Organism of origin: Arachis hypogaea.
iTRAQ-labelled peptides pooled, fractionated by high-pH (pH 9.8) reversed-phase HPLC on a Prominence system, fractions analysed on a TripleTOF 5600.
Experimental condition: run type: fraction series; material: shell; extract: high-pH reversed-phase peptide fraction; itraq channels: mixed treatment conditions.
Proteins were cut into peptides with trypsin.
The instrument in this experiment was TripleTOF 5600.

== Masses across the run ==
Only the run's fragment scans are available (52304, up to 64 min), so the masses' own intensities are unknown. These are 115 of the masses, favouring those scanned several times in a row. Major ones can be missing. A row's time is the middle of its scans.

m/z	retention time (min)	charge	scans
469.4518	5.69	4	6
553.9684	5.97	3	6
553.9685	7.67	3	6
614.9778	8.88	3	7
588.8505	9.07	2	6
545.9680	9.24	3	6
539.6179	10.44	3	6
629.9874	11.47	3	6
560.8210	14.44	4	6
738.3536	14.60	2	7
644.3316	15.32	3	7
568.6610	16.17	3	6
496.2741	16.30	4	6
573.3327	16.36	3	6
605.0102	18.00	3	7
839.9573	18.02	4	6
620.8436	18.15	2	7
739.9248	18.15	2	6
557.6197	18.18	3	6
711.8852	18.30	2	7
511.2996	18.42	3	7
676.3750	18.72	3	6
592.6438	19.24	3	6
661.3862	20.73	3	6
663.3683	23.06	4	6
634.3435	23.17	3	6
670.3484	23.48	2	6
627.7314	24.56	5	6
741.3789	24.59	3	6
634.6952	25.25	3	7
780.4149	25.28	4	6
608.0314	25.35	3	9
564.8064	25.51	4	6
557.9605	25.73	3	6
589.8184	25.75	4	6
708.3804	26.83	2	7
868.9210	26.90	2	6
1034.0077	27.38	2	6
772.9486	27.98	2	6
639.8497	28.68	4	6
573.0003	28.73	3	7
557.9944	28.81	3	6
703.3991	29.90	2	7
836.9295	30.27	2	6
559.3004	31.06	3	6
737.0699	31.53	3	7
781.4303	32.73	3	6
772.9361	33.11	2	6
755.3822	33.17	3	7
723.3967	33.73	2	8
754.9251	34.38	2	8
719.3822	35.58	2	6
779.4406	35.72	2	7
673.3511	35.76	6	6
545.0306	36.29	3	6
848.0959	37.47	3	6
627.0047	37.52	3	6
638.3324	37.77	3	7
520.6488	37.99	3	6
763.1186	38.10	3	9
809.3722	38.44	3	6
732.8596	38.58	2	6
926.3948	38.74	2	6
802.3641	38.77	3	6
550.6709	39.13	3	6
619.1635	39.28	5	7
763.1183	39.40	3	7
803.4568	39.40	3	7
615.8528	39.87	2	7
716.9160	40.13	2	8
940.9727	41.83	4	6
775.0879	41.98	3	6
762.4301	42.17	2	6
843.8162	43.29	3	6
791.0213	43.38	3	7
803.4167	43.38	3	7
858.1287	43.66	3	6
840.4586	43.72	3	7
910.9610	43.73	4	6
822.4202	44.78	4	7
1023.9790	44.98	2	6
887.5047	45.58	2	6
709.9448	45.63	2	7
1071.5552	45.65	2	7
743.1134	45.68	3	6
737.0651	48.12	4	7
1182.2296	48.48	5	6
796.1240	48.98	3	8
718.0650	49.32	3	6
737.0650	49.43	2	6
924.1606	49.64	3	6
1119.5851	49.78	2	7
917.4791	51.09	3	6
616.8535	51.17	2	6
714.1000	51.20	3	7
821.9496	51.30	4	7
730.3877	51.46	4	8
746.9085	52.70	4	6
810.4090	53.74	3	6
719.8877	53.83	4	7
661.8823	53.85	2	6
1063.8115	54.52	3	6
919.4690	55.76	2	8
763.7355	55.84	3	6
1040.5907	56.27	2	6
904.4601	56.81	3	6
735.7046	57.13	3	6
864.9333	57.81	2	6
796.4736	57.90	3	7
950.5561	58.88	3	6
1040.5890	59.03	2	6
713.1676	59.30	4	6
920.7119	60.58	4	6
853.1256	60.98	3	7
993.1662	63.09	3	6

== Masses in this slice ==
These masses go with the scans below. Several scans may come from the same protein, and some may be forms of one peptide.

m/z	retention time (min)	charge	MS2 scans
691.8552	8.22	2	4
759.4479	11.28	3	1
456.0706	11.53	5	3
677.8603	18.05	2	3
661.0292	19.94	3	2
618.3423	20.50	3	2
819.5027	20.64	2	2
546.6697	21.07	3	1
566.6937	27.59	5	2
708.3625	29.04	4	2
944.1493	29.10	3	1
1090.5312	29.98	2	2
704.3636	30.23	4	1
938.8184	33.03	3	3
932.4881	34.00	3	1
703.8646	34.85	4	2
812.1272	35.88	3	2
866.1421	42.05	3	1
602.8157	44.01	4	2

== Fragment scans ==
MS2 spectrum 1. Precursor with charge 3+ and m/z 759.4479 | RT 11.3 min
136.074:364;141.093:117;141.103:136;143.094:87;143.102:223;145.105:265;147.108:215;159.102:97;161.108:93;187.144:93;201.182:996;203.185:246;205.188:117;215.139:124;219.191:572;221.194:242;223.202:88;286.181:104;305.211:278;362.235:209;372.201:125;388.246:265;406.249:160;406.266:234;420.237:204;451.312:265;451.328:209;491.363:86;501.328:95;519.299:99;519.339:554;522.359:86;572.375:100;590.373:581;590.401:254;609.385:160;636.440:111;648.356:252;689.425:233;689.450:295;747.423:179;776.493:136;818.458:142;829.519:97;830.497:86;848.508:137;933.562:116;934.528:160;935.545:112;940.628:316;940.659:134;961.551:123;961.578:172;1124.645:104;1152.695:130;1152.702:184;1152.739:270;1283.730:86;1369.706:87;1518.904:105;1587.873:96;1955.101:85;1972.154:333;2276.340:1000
Likeliest peptide: [+304.2054]-TLAVSANYPDGK[+304.2054]K[+304.2054] (prob. 0.99)
Protein: a variant or close relative of Lectin (Ahy_B09g098987, A0A444XSL0)
Peak labels: 451.312 y1, 940.628 y3, 1152.702 y5, 1587.873 y9, 406.249 b1, 519.339 b2, 590.373 b3, 689.450 b4, 961.551 b7, 501.328 b2-H2O, 572.375 b3-H2O, 933.562 a7, 136.074 Imm-Y, 305.211 whole tag

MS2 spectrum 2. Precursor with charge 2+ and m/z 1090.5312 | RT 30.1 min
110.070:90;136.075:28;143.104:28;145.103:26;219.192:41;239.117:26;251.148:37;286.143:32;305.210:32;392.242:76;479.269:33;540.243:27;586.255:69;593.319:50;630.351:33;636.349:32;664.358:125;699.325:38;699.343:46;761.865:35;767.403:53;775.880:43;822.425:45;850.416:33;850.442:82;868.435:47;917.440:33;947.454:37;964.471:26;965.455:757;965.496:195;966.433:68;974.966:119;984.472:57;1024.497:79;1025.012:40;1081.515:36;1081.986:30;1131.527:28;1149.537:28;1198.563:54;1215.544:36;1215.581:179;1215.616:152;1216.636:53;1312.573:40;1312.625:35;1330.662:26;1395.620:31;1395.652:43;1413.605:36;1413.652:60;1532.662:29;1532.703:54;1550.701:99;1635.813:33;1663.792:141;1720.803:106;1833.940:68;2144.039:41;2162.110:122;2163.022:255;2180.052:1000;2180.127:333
Likeliest peptide: [+304.2054]-SSNAWDPSYTHIGIDVN (prob. 0.99)
Protein: Lectin (Ahy_B09g098987, A0A444XSL0)
Peak labels: 630.351 y6, 767.403 y7, 868.435 y8, 1215.616 y11, 392.242 b1, 479.269 b2, 593.319 b3, 664.358 b4, 850.442 b5, 965.455 b6, 1149.537 b8, 1312.625 b9, 1413.652 b10, 1550.701 b11, 1663.792 b12, 1720.803 b13, 1833.940 b14, 917.440 b14²⁺, 974.966 b15²⁺, 1024.497 b16²⁺, 1198.563 y11-NH3, 947.454 b6-H2O, 1131.527 b8-H2O, 1395.652 b10-H2O, 1532.703 b11-H2O, 966.433 b15-NH3²⁺, 1081.515 precursor-H2O²⁺, 2180.052 precursor, 251.148 internal HI, 586.255 internal PSYTH, 699.343 internal PSYTHI, 110.070 Imm-H, 136.075 Imm-Y, 305.210 whole tag

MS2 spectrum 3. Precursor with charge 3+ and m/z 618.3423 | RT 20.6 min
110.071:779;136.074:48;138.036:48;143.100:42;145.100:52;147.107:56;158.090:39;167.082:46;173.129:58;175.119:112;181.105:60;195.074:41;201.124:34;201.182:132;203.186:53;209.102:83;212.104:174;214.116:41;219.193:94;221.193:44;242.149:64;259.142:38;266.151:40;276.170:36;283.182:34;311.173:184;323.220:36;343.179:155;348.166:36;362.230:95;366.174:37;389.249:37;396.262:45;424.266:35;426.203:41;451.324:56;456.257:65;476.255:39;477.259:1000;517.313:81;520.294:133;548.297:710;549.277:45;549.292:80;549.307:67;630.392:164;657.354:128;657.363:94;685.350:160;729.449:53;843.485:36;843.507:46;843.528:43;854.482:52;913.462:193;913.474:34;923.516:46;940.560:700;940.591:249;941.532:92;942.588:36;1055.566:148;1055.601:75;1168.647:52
Likeliest peptide: [+304.2054]-GDAHIDPNVLQLTR (prob. 0.99)
Protein: Lectin (Ahy_B09g098987, A0A444XSL0)
Peak labels: 175.119 y1, 276.170 y2, 389.249 y3, 517.313 y4, 630.392 y5, 729.449 y6, 843.507 y7, 940.560 y8, 1055.601 y9, 1168.647 y10, 362.230 b1, 477.259 b2, 548.297 b3, 685.350 b4, 343.179 b4²⁺, 913.474 b6, 158.090 y1-NH3, 259.142 y2-NH3, 923.516 y8-NH3, 520.294 a3, 657.363 a4, 209.102 internal AH, 212.104 internal PN, 214.116 internal NV, 242.149 internal LQ, 311.173 internal PNV, 366.174 internal HID, 110.071 Imm-H

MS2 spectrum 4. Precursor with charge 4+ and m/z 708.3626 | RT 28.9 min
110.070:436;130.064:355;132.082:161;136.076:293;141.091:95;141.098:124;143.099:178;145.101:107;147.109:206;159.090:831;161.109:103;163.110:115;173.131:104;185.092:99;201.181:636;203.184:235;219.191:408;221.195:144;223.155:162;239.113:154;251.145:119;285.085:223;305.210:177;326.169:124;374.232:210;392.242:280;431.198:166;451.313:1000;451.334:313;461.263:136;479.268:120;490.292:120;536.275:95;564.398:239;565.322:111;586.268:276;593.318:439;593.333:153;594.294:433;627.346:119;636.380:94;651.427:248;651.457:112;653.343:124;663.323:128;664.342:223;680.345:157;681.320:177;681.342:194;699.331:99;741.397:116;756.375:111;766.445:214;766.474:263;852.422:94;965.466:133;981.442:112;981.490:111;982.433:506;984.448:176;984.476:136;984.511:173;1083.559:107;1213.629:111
Likeliest peptide: [+304.2054]-SSN[+0.9840]SWDPSYTHIGIDVN[+0.9840]SIK[+304.2054] (prob. 0.75); [+304.2054]-SSNSWDPSYTHIGIDVN[+0.9840]SIK[+304.2054] selected as M+1 (prob. 0.05)
A deamidated peptide is hard to tell from a heavier isotope of the unmodified one.
Protein: a variant or close relative of Lectin (Ahy_B09g098987, A0A444XSL0), if the peptide is right
Peak labels for the first candidate: 451.313 y1, 564.398 y2, 651.427 y3, 766.445 y4, 392.242 b1, 479.268 b2, 594.294 b3, 681.320 b4, 982.433 b6, 461.263 b2-H2O, 663.323 b4-H2O, 110.070 Imm-H, 136.076 Imm-Y, 159.090 Imm-W, 305.210 whole tag

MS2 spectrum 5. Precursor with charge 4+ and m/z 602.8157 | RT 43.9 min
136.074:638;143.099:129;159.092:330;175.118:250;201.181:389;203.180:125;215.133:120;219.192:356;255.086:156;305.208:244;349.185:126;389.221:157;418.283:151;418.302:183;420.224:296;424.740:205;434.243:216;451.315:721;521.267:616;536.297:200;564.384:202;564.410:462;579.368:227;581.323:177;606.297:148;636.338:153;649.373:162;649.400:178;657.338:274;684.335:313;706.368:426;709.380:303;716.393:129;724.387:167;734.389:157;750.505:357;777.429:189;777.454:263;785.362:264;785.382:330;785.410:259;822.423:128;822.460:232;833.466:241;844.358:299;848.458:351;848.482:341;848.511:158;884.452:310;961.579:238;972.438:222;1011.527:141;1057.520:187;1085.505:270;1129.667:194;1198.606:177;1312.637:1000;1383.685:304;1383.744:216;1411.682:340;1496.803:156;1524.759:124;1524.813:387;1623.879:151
Likeliest peptide: WDRRDDQILNVLVTYTASSR (prob. 0.99)
Protein: Lectin (Ahy_B09g098987, A0A444XSL0)
Peak labels: 175.118 y1, 349.185 y3, 420.224 y4, 521.267 y5, 684.335 y6, 785.382 y7, 884.452 y8, 844.358 b6, 972.438 b7, 1085.505 b8, 1198.606 b9, 1312.637 b10, 1411.682 b11, 706.368 b11²⁺, 1524.813 b12, 1623.879 b13, 1057.520 a8, 1496.803 a12, 136.074 Imm-Y, 159.092 Imm-W

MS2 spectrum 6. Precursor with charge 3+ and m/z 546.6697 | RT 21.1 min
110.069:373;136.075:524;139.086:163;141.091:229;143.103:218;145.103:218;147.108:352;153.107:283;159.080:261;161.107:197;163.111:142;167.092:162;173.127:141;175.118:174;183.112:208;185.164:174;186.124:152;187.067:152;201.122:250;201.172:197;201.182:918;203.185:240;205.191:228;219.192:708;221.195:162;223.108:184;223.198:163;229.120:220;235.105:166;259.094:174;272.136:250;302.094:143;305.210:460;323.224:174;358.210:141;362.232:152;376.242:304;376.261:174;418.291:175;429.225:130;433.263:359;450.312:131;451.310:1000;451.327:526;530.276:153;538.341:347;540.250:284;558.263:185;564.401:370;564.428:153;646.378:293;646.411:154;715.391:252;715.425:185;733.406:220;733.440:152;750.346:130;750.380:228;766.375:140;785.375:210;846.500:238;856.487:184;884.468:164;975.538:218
Likeliest peptide: [+304.2054]-AGNVSLEVLK[+304.2054] (prob. 0.99)
Protein: DEAD-box ATP-dependent RNA helicase 7 (Ahy_A05g023890, A0A445D5G6)
Peak labels: 451.310 y1, 564.401 y2, 376.242 b1, 433.263 b2, 646.378 b4, 733.406 b5, 846.500 b6, 975.538 b7, 530.276 b3-NH3, 715.391 b5-H2O, 305.210 whole tag

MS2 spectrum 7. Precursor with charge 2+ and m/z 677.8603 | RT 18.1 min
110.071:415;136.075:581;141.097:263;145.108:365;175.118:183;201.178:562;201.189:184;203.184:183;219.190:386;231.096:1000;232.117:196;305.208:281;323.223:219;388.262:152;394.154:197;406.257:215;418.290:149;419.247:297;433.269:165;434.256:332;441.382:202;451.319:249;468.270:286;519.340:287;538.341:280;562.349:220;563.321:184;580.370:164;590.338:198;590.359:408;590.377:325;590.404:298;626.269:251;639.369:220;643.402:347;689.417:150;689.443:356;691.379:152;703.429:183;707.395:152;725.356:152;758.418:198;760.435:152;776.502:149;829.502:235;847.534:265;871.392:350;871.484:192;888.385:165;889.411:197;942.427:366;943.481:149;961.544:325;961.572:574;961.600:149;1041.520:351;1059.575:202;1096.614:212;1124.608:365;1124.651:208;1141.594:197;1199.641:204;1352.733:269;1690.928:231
Relative to scan 1, the neutral mass is about 921.62 Da lighter. The peaks in common include that scan's b1, b2, b3, b4 and b7.
Likeliest peptide: [+304.2054]-TLAVSANYPD (prob. 0.99)
Protein: a variant or close relative of Lectin (Ahy_B09g098987, A0A444XSL0)
Peak labels: 231.096 y2, 394.154 y3, 406.257 b1, 519.340 b2, 590.377 b3, 689.443 b4, 961.544 b7, 1124.608 b8, 829.502 b6-H2O, 1096.614 a8, 136.075 Imm-Y, 305.208 whole tag

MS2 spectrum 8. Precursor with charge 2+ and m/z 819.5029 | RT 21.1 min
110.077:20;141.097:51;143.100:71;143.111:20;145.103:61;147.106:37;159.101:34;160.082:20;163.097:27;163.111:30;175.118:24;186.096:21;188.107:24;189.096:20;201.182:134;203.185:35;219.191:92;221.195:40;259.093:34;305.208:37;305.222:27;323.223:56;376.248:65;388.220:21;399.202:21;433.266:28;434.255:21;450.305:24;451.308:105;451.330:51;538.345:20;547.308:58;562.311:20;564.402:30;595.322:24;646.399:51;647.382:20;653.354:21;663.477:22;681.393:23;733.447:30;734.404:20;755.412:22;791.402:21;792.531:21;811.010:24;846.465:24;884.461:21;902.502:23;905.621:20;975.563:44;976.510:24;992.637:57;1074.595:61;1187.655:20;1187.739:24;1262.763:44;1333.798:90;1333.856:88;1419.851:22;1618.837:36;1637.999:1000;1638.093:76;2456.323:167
Same neutral mass as scan 6, in a different charge state and at about the same time. Recurring here: that scan's b1, b2 and y2.
Likeliest peptide: [+304.2054]-AGNVSLEVLK[+304.2054] (prob. 0.90)
Protein: DEAD-box ATP-dependent RNA helicase 7 (Ahy_A05g023890, A0A445D5G6)
Peak labels: 564.402 y2, 663.477 y3, 992.637 y6, 1262.763 y9, 376.248 b1, 433.266 b2, 547.308 b3, 1074.595 b8, 1187.739 y8-H2O, 1637.999 precursor

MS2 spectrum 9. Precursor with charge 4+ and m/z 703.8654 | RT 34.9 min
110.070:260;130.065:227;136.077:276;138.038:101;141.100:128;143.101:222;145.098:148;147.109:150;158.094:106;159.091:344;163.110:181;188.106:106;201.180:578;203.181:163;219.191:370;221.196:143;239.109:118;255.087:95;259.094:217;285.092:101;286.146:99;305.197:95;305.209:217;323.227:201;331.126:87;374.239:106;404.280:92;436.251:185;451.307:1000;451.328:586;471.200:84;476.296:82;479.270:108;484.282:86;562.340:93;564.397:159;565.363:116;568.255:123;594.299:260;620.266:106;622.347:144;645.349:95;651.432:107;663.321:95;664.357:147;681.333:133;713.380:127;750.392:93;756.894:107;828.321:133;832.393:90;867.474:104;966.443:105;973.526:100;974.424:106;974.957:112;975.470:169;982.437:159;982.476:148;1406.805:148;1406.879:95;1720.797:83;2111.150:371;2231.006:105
Against scan 2, the neutral mass is about 632.38 Da heavier. The peaks in common include scan 2's b2, b13 and b15²⁺.
Likeliest peptide: [+304.2054]-SSNAWDPSYTHIGIDVNSIK[+304.2054] (prob. 0.90)
Protein: Lectin (Ahy_B09g098987, A0A444XSL0)
Peak labels: 451.307 y1, 564.397 y2, 651.432 y3, 479.270 b2, 832.393 b12²⁺, 1720.797 b13, 974.957 b15²⁺, 966.443 b15-NH3²⁺, 110.070 Imm-H, 159.091 Imm-W, 305.209 whole tag

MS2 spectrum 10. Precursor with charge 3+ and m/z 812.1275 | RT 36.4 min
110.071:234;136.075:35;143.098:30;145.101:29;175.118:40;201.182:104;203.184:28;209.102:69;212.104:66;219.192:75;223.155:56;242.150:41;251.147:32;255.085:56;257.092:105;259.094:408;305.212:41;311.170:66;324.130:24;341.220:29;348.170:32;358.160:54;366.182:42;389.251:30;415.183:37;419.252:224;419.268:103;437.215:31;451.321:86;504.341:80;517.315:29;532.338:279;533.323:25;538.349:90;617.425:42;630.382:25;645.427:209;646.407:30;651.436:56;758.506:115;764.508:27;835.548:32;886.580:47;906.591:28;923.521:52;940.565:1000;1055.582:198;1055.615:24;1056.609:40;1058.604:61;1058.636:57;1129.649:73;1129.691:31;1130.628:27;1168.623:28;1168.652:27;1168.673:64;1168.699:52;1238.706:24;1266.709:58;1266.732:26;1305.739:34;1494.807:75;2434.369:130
Compared with scan 3, this peptide measures about 581.36 Da heavier. Recurring here: scan 3's y1, y3, y4, y5, y8, y9 and y10. Moved by the same mass: scan 3's b2 to 1058.604 (b7 here), b3 to 1129.649 (b8 here), b4 to 1266.709 (b9 here), b6 to 1494.807 (b11 here).
Likeliest peptide: [+304.2054]-NLILQGDAHIDPNVLQLTR (prob. 0.99)
Protein: Lectin (Ahy_B09g098987, A0A444XSL0)
Peak labels: 175.118 y1, 389.251 y3, 517.315 y4, 630.382 y5, 940.565 y8, 1055.582 y9, 1168.673 y10, 1305.739 y11, 419.252 b1, 532.338 b2, 645.427 b3, 758.506 b4, 886.580 b5, 1058.604 b7, 1129.649 b8, 1266.709 b9, 1494.807 b11, 1130.628 b18²⁺, 923.521 y8-NH3, 504.341 a2, 617.425 a3, 1238.706 a9, 2434.369 precursor, 209.102 internal AH, 212.104 internal PN, 223.155 internal HI-CO, 242.150 internal LQ, 251.147 internal HI, 311.170 internal PNV, 324.130 internal DAH, 341.220 internal VLQ, 437.215 internal DAHI, 110.071 Imm-H, 305.212 whole tag

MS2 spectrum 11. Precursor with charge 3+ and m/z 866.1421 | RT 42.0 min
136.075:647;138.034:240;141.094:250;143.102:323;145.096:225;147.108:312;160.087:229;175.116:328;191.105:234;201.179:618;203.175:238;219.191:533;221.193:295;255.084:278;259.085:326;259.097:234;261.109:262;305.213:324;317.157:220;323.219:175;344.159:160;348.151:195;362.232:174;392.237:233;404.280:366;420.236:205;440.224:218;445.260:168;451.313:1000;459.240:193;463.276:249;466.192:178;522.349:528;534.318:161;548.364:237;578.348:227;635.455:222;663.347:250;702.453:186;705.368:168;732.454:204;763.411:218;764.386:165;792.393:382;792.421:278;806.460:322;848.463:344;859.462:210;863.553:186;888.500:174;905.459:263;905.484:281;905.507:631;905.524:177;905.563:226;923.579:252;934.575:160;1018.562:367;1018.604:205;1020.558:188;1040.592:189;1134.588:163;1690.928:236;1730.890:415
Likeliest peptide: [+304.2054]-SAAEELLNN[+0.9840]SGLSAADLLAK[+304.2054] (prob. 0.50); [+304.2054]-SAAEELLN[+0.9840]NSGLSAADLLAK[+304.2054] (prob. 0.30); [+304.2054]-SAAEELLNNSGLSAADLLAK[+304.2054] selected as M+1 (prob. 0.10)
A deamidated peptide is hard to tell from a heavier isotope of the unmodified one.
Protein: DEAD-box ATP-dependent RNA helicase 7 (Ahy_A05g023890, A0A445D5G6)
Peak labels for the first candidate: 451.313 y1, 522.349 y2, 934.575 y6, 392.237 b1, 463.276 b2, 534.318 b3, 663.347 b4, 792.393 b5, 905.484 b6, 1018.562 b7, 445.260 b2-H2O

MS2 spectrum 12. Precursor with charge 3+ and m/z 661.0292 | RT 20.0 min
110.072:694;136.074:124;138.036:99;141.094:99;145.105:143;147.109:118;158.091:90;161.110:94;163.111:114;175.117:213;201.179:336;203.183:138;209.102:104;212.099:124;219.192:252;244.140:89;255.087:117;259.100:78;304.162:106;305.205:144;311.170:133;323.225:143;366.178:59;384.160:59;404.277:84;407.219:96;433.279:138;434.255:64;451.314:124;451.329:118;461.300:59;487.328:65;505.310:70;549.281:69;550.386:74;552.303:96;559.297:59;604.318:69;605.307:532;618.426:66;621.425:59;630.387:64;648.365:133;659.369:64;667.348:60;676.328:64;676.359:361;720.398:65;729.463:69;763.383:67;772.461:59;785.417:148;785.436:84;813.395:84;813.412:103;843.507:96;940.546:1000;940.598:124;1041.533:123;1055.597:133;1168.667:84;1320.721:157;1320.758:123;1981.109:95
Compared with scan 3, this peptide measures about 128.06 Da heavier. Recurring here: scan 3's y1, y5, y6, y7, y8, y9 and y10. Moved by the same mass, divided by the ion's charge: that scan's b3 to 676.359 (b4 here), b4 to 813.412 (b5 here), b4²⁺ to 407.219 (b5²⁺ here), b6 to 1041.533 (b7 here).
Likeliest peptide: [+304.2054]-QGDAHIDPNVLQLTR (prob. 0.99)
Protein: Lectin (Ahy_B09g098987, A0A444XSL0)
Peak labels: 175.117 y1, 630.387 y5, 729.463 y6, 843.507 y7, 940.546 y8, 1055.597 y9, 1168.667 y10, 433.279 b1, 676.359 b4, 813.412 b5, 407.219 b5²⁺, 1041.533 b7, 158.091 y1-NH3, 667.348 b10-H2O²⁺, 648.365 a4, 785.417 a5, 311.170 internal PNV, 366.178 internal HID, 110.072 Imm-H

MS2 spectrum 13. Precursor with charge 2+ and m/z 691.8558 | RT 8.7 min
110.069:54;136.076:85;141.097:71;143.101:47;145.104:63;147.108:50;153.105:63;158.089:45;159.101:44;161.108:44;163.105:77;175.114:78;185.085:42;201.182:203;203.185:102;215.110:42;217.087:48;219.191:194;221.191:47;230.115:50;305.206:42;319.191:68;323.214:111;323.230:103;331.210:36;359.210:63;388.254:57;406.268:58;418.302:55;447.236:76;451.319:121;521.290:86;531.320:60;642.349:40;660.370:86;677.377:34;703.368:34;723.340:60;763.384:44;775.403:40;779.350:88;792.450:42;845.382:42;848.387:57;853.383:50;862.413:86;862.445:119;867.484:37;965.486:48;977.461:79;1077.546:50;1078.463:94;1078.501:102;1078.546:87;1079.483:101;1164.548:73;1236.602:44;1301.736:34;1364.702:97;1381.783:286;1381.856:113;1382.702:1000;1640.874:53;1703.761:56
Likeliest peptide: [+304.2054]-TDSN[+0.9840]EISVGR (prob. 0.90)
Protein: Lectin (Ahy_B09g098987, A0A444XSL0)
Peak labels: 331.210 y3, 531.320 y5, 660.370 y6, 775.403 y7, 862.413 y8, 977.461 y9, 406.268 b1, 521.290 b2, 723.340 b4, 965.486 b6, 215.110 y2-NH3, 642.349 y6-H2O

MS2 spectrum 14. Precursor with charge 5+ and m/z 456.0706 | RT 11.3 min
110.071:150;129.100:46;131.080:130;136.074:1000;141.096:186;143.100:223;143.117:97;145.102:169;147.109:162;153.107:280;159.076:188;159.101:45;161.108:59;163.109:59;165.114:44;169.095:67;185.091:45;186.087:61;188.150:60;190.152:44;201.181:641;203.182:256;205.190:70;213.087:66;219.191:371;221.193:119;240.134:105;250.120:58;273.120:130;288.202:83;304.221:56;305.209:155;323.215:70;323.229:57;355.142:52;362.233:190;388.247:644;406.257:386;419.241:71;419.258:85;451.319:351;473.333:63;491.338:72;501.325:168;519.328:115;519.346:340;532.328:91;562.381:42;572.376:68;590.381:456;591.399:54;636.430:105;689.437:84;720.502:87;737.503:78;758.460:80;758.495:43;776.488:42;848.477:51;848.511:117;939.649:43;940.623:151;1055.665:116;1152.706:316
The same neutral mass as scan 1, in a different charge state and at about the same time. Recurring here: scan 1's b1, b2, b3, b4, y1, y3 and y5.
Likeliest peptide: [+304.2054]-TLAVSANYPDGK[+304.2054]K[+304.2054] (prob. 0.99)
Protein: a variant or close relative of Lectin (Ahy_B09g098987, A0A444XSL0)
Peak labels: 451.319 y1, 940.623 y3, 1055.665 y4, 1152.706 y5, 406.257 b1, 519.346 b2, 590.381 b3, 689.437 b4, 776.488 b5, 519.328 y4-H2O²⁺, 501.325 b2-H2O, 572.376 b3-H2O, 758.460 b5-H2O, 562.381 a3, 273.120 internal SAN, 136.074 Imm-Y

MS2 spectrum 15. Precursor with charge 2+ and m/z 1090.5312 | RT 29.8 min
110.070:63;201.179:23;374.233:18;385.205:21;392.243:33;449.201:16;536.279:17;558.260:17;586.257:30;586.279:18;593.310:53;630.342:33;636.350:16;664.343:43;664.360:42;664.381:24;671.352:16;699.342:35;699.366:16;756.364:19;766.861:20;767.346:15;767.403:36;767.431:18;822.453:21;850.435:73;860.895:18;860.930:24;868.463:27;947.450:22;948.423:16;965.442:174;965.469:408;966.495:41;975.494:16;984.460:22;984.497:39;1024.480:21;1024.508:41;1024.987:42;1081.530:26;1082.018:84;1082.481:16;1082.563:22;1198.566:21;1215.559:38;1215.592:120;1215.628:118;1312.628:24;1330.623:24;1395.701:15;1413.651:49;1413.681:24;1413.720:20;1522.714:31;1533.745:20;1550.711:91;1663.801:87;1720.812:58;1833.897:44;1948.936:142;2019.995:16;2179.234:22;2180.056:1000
The same precursor as scan 2 and at about the same time. Recurring here: scan 2's b10, b11, b12, b13, b16²⁺, y6, y7 and y11.
Likeliest peptide: [+304.2054]-SSNAWDPSYTHIGIDVN (prob. 0.99)
Protein: Lectin (Ahy_B09g098987, A0A444XSL0)
Peak labels: 630.342 y6, 767.403 y7, 868.463 y8, 1215.592 y11, 1330.623 y12, 392.243 b1, 593.310 b3, 664.360 b4, 850.435 b5, 965.469 b6, 1312.628 b9, 1413.651 b10, 1550.711 b11, 1663.801 b12, 1720.812 b13, 860.930 b13²⁺, 1833.897 b14, 1948.936 b15, 1024.508 b16²⁺, 1198.566 y11-NH3, 947.450 b6-H2O, 948.423 b6-NH3, 766.861 b11-H2O²⁺, 767.346 b11-NH3²⁺, 1522.714 a11, 1081.530 precursor-H2O²⁺, 1082.018 precursor-NH3²⁺, 2180.056 precursor, 385.205 internal GIDV, 449.201 internal PSYT, 586.257 internal PSYTH, 699.342 internal PSYTHI, 110.070 Imm-H

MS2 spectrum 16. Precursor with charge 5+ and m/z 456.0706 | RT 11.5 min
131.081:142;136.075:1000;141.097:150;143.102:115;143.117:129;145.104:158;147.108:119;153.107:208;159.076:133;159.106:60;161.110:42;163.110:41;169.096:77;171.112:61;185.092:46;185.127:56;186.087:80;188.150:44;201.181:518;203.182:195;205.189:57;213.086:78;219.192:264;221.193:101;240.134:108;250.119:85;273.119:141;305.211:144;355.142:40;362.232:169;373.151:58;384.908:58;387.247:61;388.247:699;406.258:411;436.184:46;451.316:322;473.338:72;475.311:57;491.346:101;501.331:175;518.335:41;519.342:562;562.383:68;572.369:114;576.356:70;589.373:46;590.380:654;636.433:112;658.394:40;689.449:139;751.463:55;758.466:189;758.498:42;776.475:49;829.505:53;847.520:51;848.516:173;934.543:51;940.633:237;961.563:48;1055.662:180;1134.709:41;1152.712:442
Same precursor as scan 14 and at about the same time. The peaks in common include that scan's b2, b3, b4, b5, y1, y3, y4 and y5.
Likeliest peptide: [+304.2054]-TLAVSANYPDGK[+304.2054]K[+304.2054] (prob. 0.99)
Protein: a variant or close relative of Lectin (Ahy_B09g098987, A0A444XSL0)
Peak labels: 451.316 y1, 940.633 y3, 1055.662 y4, 1152.712 y5, 384.908 y5³⁺, 658.394 y6²⁺, 406.258 b1, 519.342 b2, 590.380 b3, 689.449 b4, 776.475 b5, 847.520 b6, 961.563 b7, 1134.709 y5-H2O, 501.331 b2-H2O, 572.369 b3-H2O, 758.466 b5-H2O, 829.505 b6-H2O, 491.346 a2, 562.383 a3, 131.081 internal SA-CO, 143.117 internal AV-CO, 159.076 internal SA, 171.112 internal AV, 185.092 internal PD-CO, 185.127 internal LA, 186.087 internal AN, 213.086 internal PD, 273.119 internal SAN, 136.075 Imm-Y, 305.211 whole tag

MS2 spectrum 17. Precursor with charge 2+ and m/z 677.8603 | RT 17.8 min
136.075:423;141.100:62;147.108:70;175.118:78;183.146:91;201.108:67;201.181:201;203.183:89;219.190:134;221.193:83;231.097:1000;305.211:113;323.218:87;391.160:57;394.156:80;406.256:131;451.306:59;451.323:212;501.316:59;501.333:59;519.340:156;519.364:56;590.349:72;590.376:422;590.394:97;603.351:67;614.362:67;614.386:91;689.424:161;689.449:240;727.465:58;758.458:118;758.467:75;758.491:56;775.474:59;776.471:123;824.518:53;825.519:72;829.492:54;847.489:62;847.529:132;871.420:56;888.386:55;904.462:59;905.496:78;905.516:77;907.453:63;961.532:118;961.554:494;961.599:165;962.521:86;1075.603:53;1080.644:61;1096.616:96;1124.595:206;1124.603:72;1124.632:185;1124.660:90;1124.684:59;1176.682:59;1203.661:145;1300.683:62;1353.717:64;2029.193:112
Same precursor as scan 7 and at about the same time. Recurring here: that scan's b1, b2, b3, b4, b7, b8, y2 and y3.
Likeliest peptide: [+304.2054]-TLAVSANYPD (prob. 0.99)
Protein: a variant or close relative of Lectin (Ahy_B09g098987, A0A444XSL0)
Peak labels: 231.097 y2, 394.156 y3, 406.256 b1, 519.340 b2, 590.376 b3, 689.449 b4, 776.471 b5, 847.529 b6, 961.554 b7, 1124.632 b8, 501.333 b2-H2O, 758.467 b5-H2O, 829.492 b6-H2O, 1203.661 b9-H2O, 1096.616 a8, 136.075 Imm-Y, 305.211 whole tag

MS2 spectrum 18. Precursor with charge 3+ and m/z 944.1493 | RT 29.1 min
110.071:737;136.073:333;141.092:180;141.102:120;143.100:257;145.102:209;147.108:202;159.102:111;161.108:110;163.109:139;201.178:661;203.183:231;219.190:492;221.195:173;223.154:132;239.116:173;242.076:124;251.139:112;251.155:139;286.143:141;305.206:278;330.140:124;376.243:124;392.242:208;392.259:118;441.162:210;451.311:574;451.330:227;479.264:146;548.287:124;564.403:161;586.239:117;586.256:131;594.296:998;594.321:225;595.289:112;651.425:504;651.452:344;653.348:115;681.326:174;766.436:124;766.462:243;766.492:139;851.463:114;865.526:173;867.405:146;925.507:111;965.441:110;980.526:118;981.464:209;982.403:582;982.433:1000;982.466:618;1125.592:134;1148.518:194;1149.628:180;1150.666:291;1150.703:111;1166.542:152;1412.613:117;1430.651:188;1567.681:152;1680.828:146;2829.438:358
Likeliest peptide: [+304.2054]-SSN[+0.9840]SWDPSYTHIGIDVN[+0.9840]SIK[+304.2054] (prob. 0.98)
Protein: a variant or close relative of Lectin (Ahy_B09g098987, A0A444XSL0)
Peak labels: 451.311 y1, 564.403 y2, 651.425 y3, 766.462 y4, 865.526 y5, 1150.666 y8, 392.242 b1, 479.264 b2, 594.296 b3, 681.326 b4, 867.405 b5, 982.433 b6, 1166.542 b8, 1430.651 b10, 1567.681 b11, 1148.518 b8-H2O, 1412.613 b10-H2O, 586.256 internal PSYTH, 110.071 Imm-H, 136.073 Imm-Y

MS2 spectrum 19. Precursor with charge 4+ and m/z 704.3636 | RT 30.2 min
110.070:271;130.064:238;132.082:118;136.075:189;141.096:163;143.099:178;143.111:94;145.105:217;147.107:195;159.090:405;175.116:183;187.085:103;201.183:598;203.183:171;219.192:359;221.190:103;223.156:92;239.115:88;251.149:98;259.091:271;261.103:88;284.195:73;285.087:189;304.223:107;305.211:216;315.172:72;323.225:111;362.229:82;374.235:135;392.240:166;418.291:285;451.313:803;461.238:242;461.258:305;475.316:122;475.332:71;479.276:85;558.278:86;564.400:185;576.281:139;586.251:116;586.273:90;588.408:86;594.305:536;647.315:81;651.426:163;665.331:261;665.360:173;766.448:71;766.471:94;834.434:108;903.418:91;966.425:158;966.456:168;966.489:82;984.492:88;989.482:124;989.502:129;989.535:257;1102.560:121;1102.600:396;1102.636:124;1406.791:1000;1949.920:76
Relative to scan 9, the neutral mass is about 1.99 Da heavier. Recurring here: that scan's b2, y1, y2 and y3.
Likeliest peptide: [+304.2054]-SSN[+0.9840]AWDPSYTHIGIDVN[+0.9840]SIK[+304.2054] (prob. 0.95)
Protein: Lectin (Ahy_B09g098987, A0A444XSL0)
Peak labels: 451.313 y1, 564.400 y2, 651.426 y3, 766.471 y4, 392.240 b1, 479.276 b2, 594.305 b3, 665.331 b4, 966.456 b6, 1949.920 b15, 1102.560 y17-NH3²⁺, 461.258 b2-H2O, 284.195 internal IGI, 110.070 Imm-H, 136.075 Imm-Y, 159.090 Imm-W, 305.211 whole tag

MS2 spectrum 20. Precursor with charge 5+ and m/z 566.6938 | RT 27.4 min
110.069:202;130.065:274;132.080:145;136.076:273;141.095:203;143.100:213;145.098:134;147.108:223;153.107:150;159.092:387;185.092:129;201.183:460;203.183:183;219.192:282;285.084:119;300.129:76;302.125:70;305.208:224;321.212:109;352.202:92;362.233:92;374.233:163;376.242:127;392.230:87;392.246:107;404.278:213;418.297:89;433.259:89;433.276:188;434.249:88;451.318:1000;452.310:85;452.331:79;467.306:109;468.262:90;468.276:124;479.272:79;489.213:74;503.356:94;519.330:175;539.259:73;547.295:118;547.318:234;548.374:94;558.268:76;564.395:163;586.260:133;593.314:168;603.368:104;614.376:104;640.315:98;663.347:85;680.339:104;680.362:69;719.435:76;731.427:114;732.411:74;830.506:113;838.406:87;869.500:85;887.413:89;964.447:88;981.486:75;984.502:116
Likeliest peptide: [+304.2054]-SSNSWDPSYTHIGIDVN[+0.9840]SIK[+304.2054] (prob. 0.35); [+304.2054]-SSNSWDPSYTHIGIDVNSIK[+304.2054] selected as M+1 (prob. 0.15)
A deamidated peptide is hard to tell from a heavier isotope of the unmodified one.
Protein: a variant or close relative of Lectin (Ahy_B09g098987, A0A444XSL0), if the peptide is right
Peak labels for the first candidate: 451.318 y1, 564.395 y2, 433.276 y5²⁺, 547.318 y7²⁺, 392.246 b1, 479.272 b2, 593.314 b3, 680.362 b4, 964.447 b6-NH3, 586.260 internal PSYTH, 110.069 Imm-H, 136.076 Imm-Y, 159.092 Imm-W

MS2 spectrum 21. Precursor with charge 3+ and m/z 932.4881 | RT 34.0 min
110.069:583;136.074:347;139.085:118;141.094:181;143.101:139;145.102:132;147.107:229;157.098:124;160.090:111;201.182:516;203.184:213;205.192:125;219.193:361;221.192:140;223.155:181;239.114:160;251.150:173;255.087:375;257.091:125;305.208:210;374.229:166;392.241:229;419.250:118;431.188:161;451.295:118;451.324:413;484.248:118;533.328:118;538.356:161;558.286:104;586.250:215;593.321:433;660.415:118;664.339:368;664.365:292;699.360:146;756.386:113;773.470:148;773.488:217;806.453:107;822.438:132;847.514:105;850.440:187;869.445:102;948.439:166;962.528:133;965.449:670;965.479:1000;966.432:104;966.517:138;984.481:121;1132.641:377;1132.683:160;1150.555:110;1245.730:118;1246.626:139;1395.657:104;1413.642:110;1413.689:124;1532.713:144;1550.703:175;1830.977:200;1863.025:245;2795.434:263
Against scan 2, this peptide measures about 615.39 Da heavier. Recurring here: scan 2's b1, b3, b4, b5, b6, b10 and b11. Shifted by that mass: that scan's y6 to 1245.730 (y9 here), y11 to 1830.977 (y14 here).
Likeliest peptide: [+304.2054]-SSNAWDPSYTHIGIDVN[-17.0265]SIK[+304.2054] (prob. 0.70)
Protein: Lectin (Ahy_B09g098987, A0A444XSL0), if the peptide is right
Peak labels: 451.324 y1, 847.514 y5, 962.528 y6, 1132.641 y8, 1245.730 y9, 1830.977 y14, 392.241 b1, 593.321 b3, 664.365 b4, 850.440 b5, 965.449 b6, 1413.642 b10, 1550.703 b11, 1150.555 y18-NH3²⁺, 948.439 b6-NH3, 1395.657 b10-H2O, 1532.713 b11-H2O, 966.432 b15-NH3²⁺, 822.438 a5, 2795.434 precursor, 110.069 Imm-H, 136.074 Imm-Y, 305.208 whole tag

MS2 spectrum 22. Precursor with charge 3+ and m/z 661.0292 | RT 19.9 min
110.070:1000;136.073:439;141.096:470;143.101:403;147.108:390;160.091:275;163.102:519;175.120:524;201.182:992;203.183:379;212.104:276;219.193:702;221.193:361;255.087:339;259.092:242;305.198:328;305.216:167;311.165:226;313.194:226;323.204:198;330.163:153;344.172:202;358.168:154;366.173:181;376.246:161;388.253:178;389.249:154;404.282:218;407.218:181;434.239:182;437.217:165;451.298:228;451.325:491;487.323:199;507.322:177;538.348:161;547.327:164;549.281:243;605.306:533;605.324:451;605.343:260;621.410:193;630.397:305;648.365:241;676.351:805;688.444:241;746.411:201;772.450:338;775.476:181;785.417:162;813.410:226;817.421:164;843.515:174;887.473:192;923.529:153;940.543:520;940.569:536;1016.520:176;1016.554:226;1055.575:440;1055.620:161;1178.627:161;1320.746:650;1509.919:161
The same precursor as scan 12 and at about the same time. Recurring here: that scan's b4, b5, b5²⁺, y1, y5, y7 and y9.
Likeliest peptide: [+304.2054]-QGDAHIDPNVLQLTR (prob. 0.99)
Protein: Lectin (Ahy_B09g098987, A0A444XSL0)
Peak labels: 175.120 y1, 389.249 y3, 630.397 y5, 843.515 y7, 940.569 y8, 1055.575 y9, 746.411 y13²⁺, 605.324 b3, 676.351 b4, 813.410 b5, 407.218 b5²⁺, 923.529 y8-NH3, 648.365 a4, 437.217 internal DAHI, 110.070 Imm-H, 305.216 whole tag

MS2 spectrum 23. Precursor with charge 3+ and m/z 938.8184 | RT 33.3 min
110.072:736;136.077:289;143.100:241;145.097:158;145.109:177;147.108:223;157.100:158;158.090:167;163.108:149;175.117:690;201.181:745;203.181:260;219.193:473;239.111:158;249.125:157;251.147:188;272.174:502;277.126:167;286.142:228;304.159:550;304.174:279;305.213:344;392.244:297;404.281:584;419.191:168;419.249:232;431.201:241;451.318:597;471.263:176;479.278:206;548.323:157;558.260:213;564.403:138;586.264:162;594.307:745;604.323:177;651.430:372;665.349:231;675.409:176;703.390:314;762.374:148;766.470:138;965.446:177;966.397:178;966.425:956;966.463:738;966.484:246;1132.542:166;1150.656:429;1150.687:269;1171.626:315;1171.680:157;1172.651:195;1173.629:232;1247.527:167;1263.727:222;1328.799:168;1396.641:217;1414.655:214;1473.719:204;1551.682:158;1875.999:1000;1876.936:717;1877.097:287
The same neutral mass as scan 19, in a different charge state, but 3 min later. The peaks in common include scan 19's b1, b2, b3, b6, y1, y2, y3 and y4.
Likeliest peptide: [+304.2054]-SSN[+0.9840]AWDPSYTHIGIDVN[+0.9840]SIK[+304.2054] (prob. 0.99)
Protein: Lectin (Ahy_B09g098987, A0A444XSL0)
Peak labels: 451.318 y1, 564.403 y2, 651.430 y3, 766.470 y4, 1150.656 y8, 1263.727 y9, 392.244 b1, 479.278 b2, 594.307 b3, 665.349 b4, 966.463 b6, 1414.655 b10, 1551.682 b11, 1132.542 b8-H2O, 1396.641 b10-H2O, 286.142 internal GID, 586.264 internal PSYTH, 110.072 Imm-H, 136.077 Imm-Y, 305.213 whole tag

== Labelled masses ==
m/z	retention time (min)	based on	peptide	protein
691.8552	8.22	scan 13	[+304.2054]-TDSN[+0.9840]EISVGR	Lectin (A0A444XSL0)
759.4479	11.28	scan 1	[+304.2054]-TLAVSANYPDGK[+304.2054]K[+304.2054]	a variant or close relative of Lectin (A0A444XSL0)
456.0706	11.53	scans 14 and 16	[+304.2054]-TLAVSANYPDGK[+304.2054]K[+304.2054]	a variant or close relative of Lectin (A0A444XSL0)
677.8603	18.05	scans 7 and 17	[+304.2054]-TLAVSANYPD	a variant or close relative of Lectin (A0A444XSL0)
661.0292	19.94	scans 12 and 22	[+304.2054]-QGDAHIDPNVLQLTR	Lectin (A0A444XSL0)
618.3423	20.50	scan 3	[+304.2054]-GDAHIDPNVLQLTR	Lectin (A0A444XSL0)
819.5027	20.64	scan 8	[+304.2054]-AGNVSLEVLK[+304.2054]	DEAD-box ATP-dependent RNA helicase 7 (A0A445D5G6)
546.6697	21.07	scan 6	[+304.2054]-AGNVSLEVLK[+304.2054]	DEAD-box ATP-dependent RNA helicase 7 (A0A445D5G6)
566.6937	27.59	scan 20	[+304.2054]-SSNSWDPSYTHIGIDVN[+0.9840]SIK[+304.2054] (only a guess)	a variant or close relative of Lectin (A0A444XSL0), if the peptide is right
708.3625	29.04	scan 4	[+304.2054]-SSN[+0.9840]SWDPSYTHIGIDVN[+0.9840]SIK[+304.2054] (uncertain)	a variant or close relative of Lectin (A0A444XSL0), if the peptide is right
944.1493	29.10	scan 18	[+304.2054]-SSN[+0.9840]SWDPSYTHIGIDVN[+0.9840]SIK[+304.2054]	a variant or close relative of Lectin (A0A444XSL0)
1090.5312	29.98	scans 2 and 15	[+304.2054]-SSNAWDPSYTHIGIDVN	Lectin (A0A444XSL0)
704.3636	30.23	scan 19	[+304.2054]-SSN[+0.9840]AWDPSYTHIGIDVN[+0.9840]SIK[+304.2054]	Lectin (A0A444XSL0)
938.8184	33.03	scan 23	[+304.2054]-SSN[+0.9840]AWDPSYTHIGIDVN[+0.9840]SIK[+304.2054]	Lectin (A0A444XSL0)
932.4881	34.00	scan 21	[+304.2054]-SSNAWDPSYTHIGIDVN[-17.0265]SIK[+304.2054] (uncertain)	Lectin (A0A444XSL0), if the peptide is right
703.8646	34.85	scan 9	[+304.2054]-SSNAWDPSYTHIGIDVNSIK[+304.2054]	Lectin (A0A444XSL0)
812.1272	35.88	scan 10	[+304.2054]-NLILQGDAHIDPNVLQLTR	Lectin (A0A444XSL0)
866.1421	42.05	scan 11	[+304.2054]-SAAEELLNN[+0.9840]SGLSAADLLAK[+304.2054] (uncertain)	DEAD-box ATP-dependent RNA helicase 7 (A0A445D5G6)
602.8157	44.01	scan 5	WDRRDDQILNVLVTYTASSR	Lectin (A0A444XSL0)

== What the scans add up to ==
- Scans 1, 2, 3, 5, 7, 9, 10, 12, 13, 14, 15, 16, 17, 18, 19, 22 and 23: 10 peptides of Lectin (Ahy_B09g098987, A0A444XSL0) or of its close relatives. Scans 4, 20 and 21 may belong here too.
- Scans 6, 8 and 11: 2 peptides of DEAD-box ATP-dependent RNA helicase 7 (Ahy_A05g023890, A0A445D5G6). These scans cover residues 529-548 and 635-644 of its 705 residues.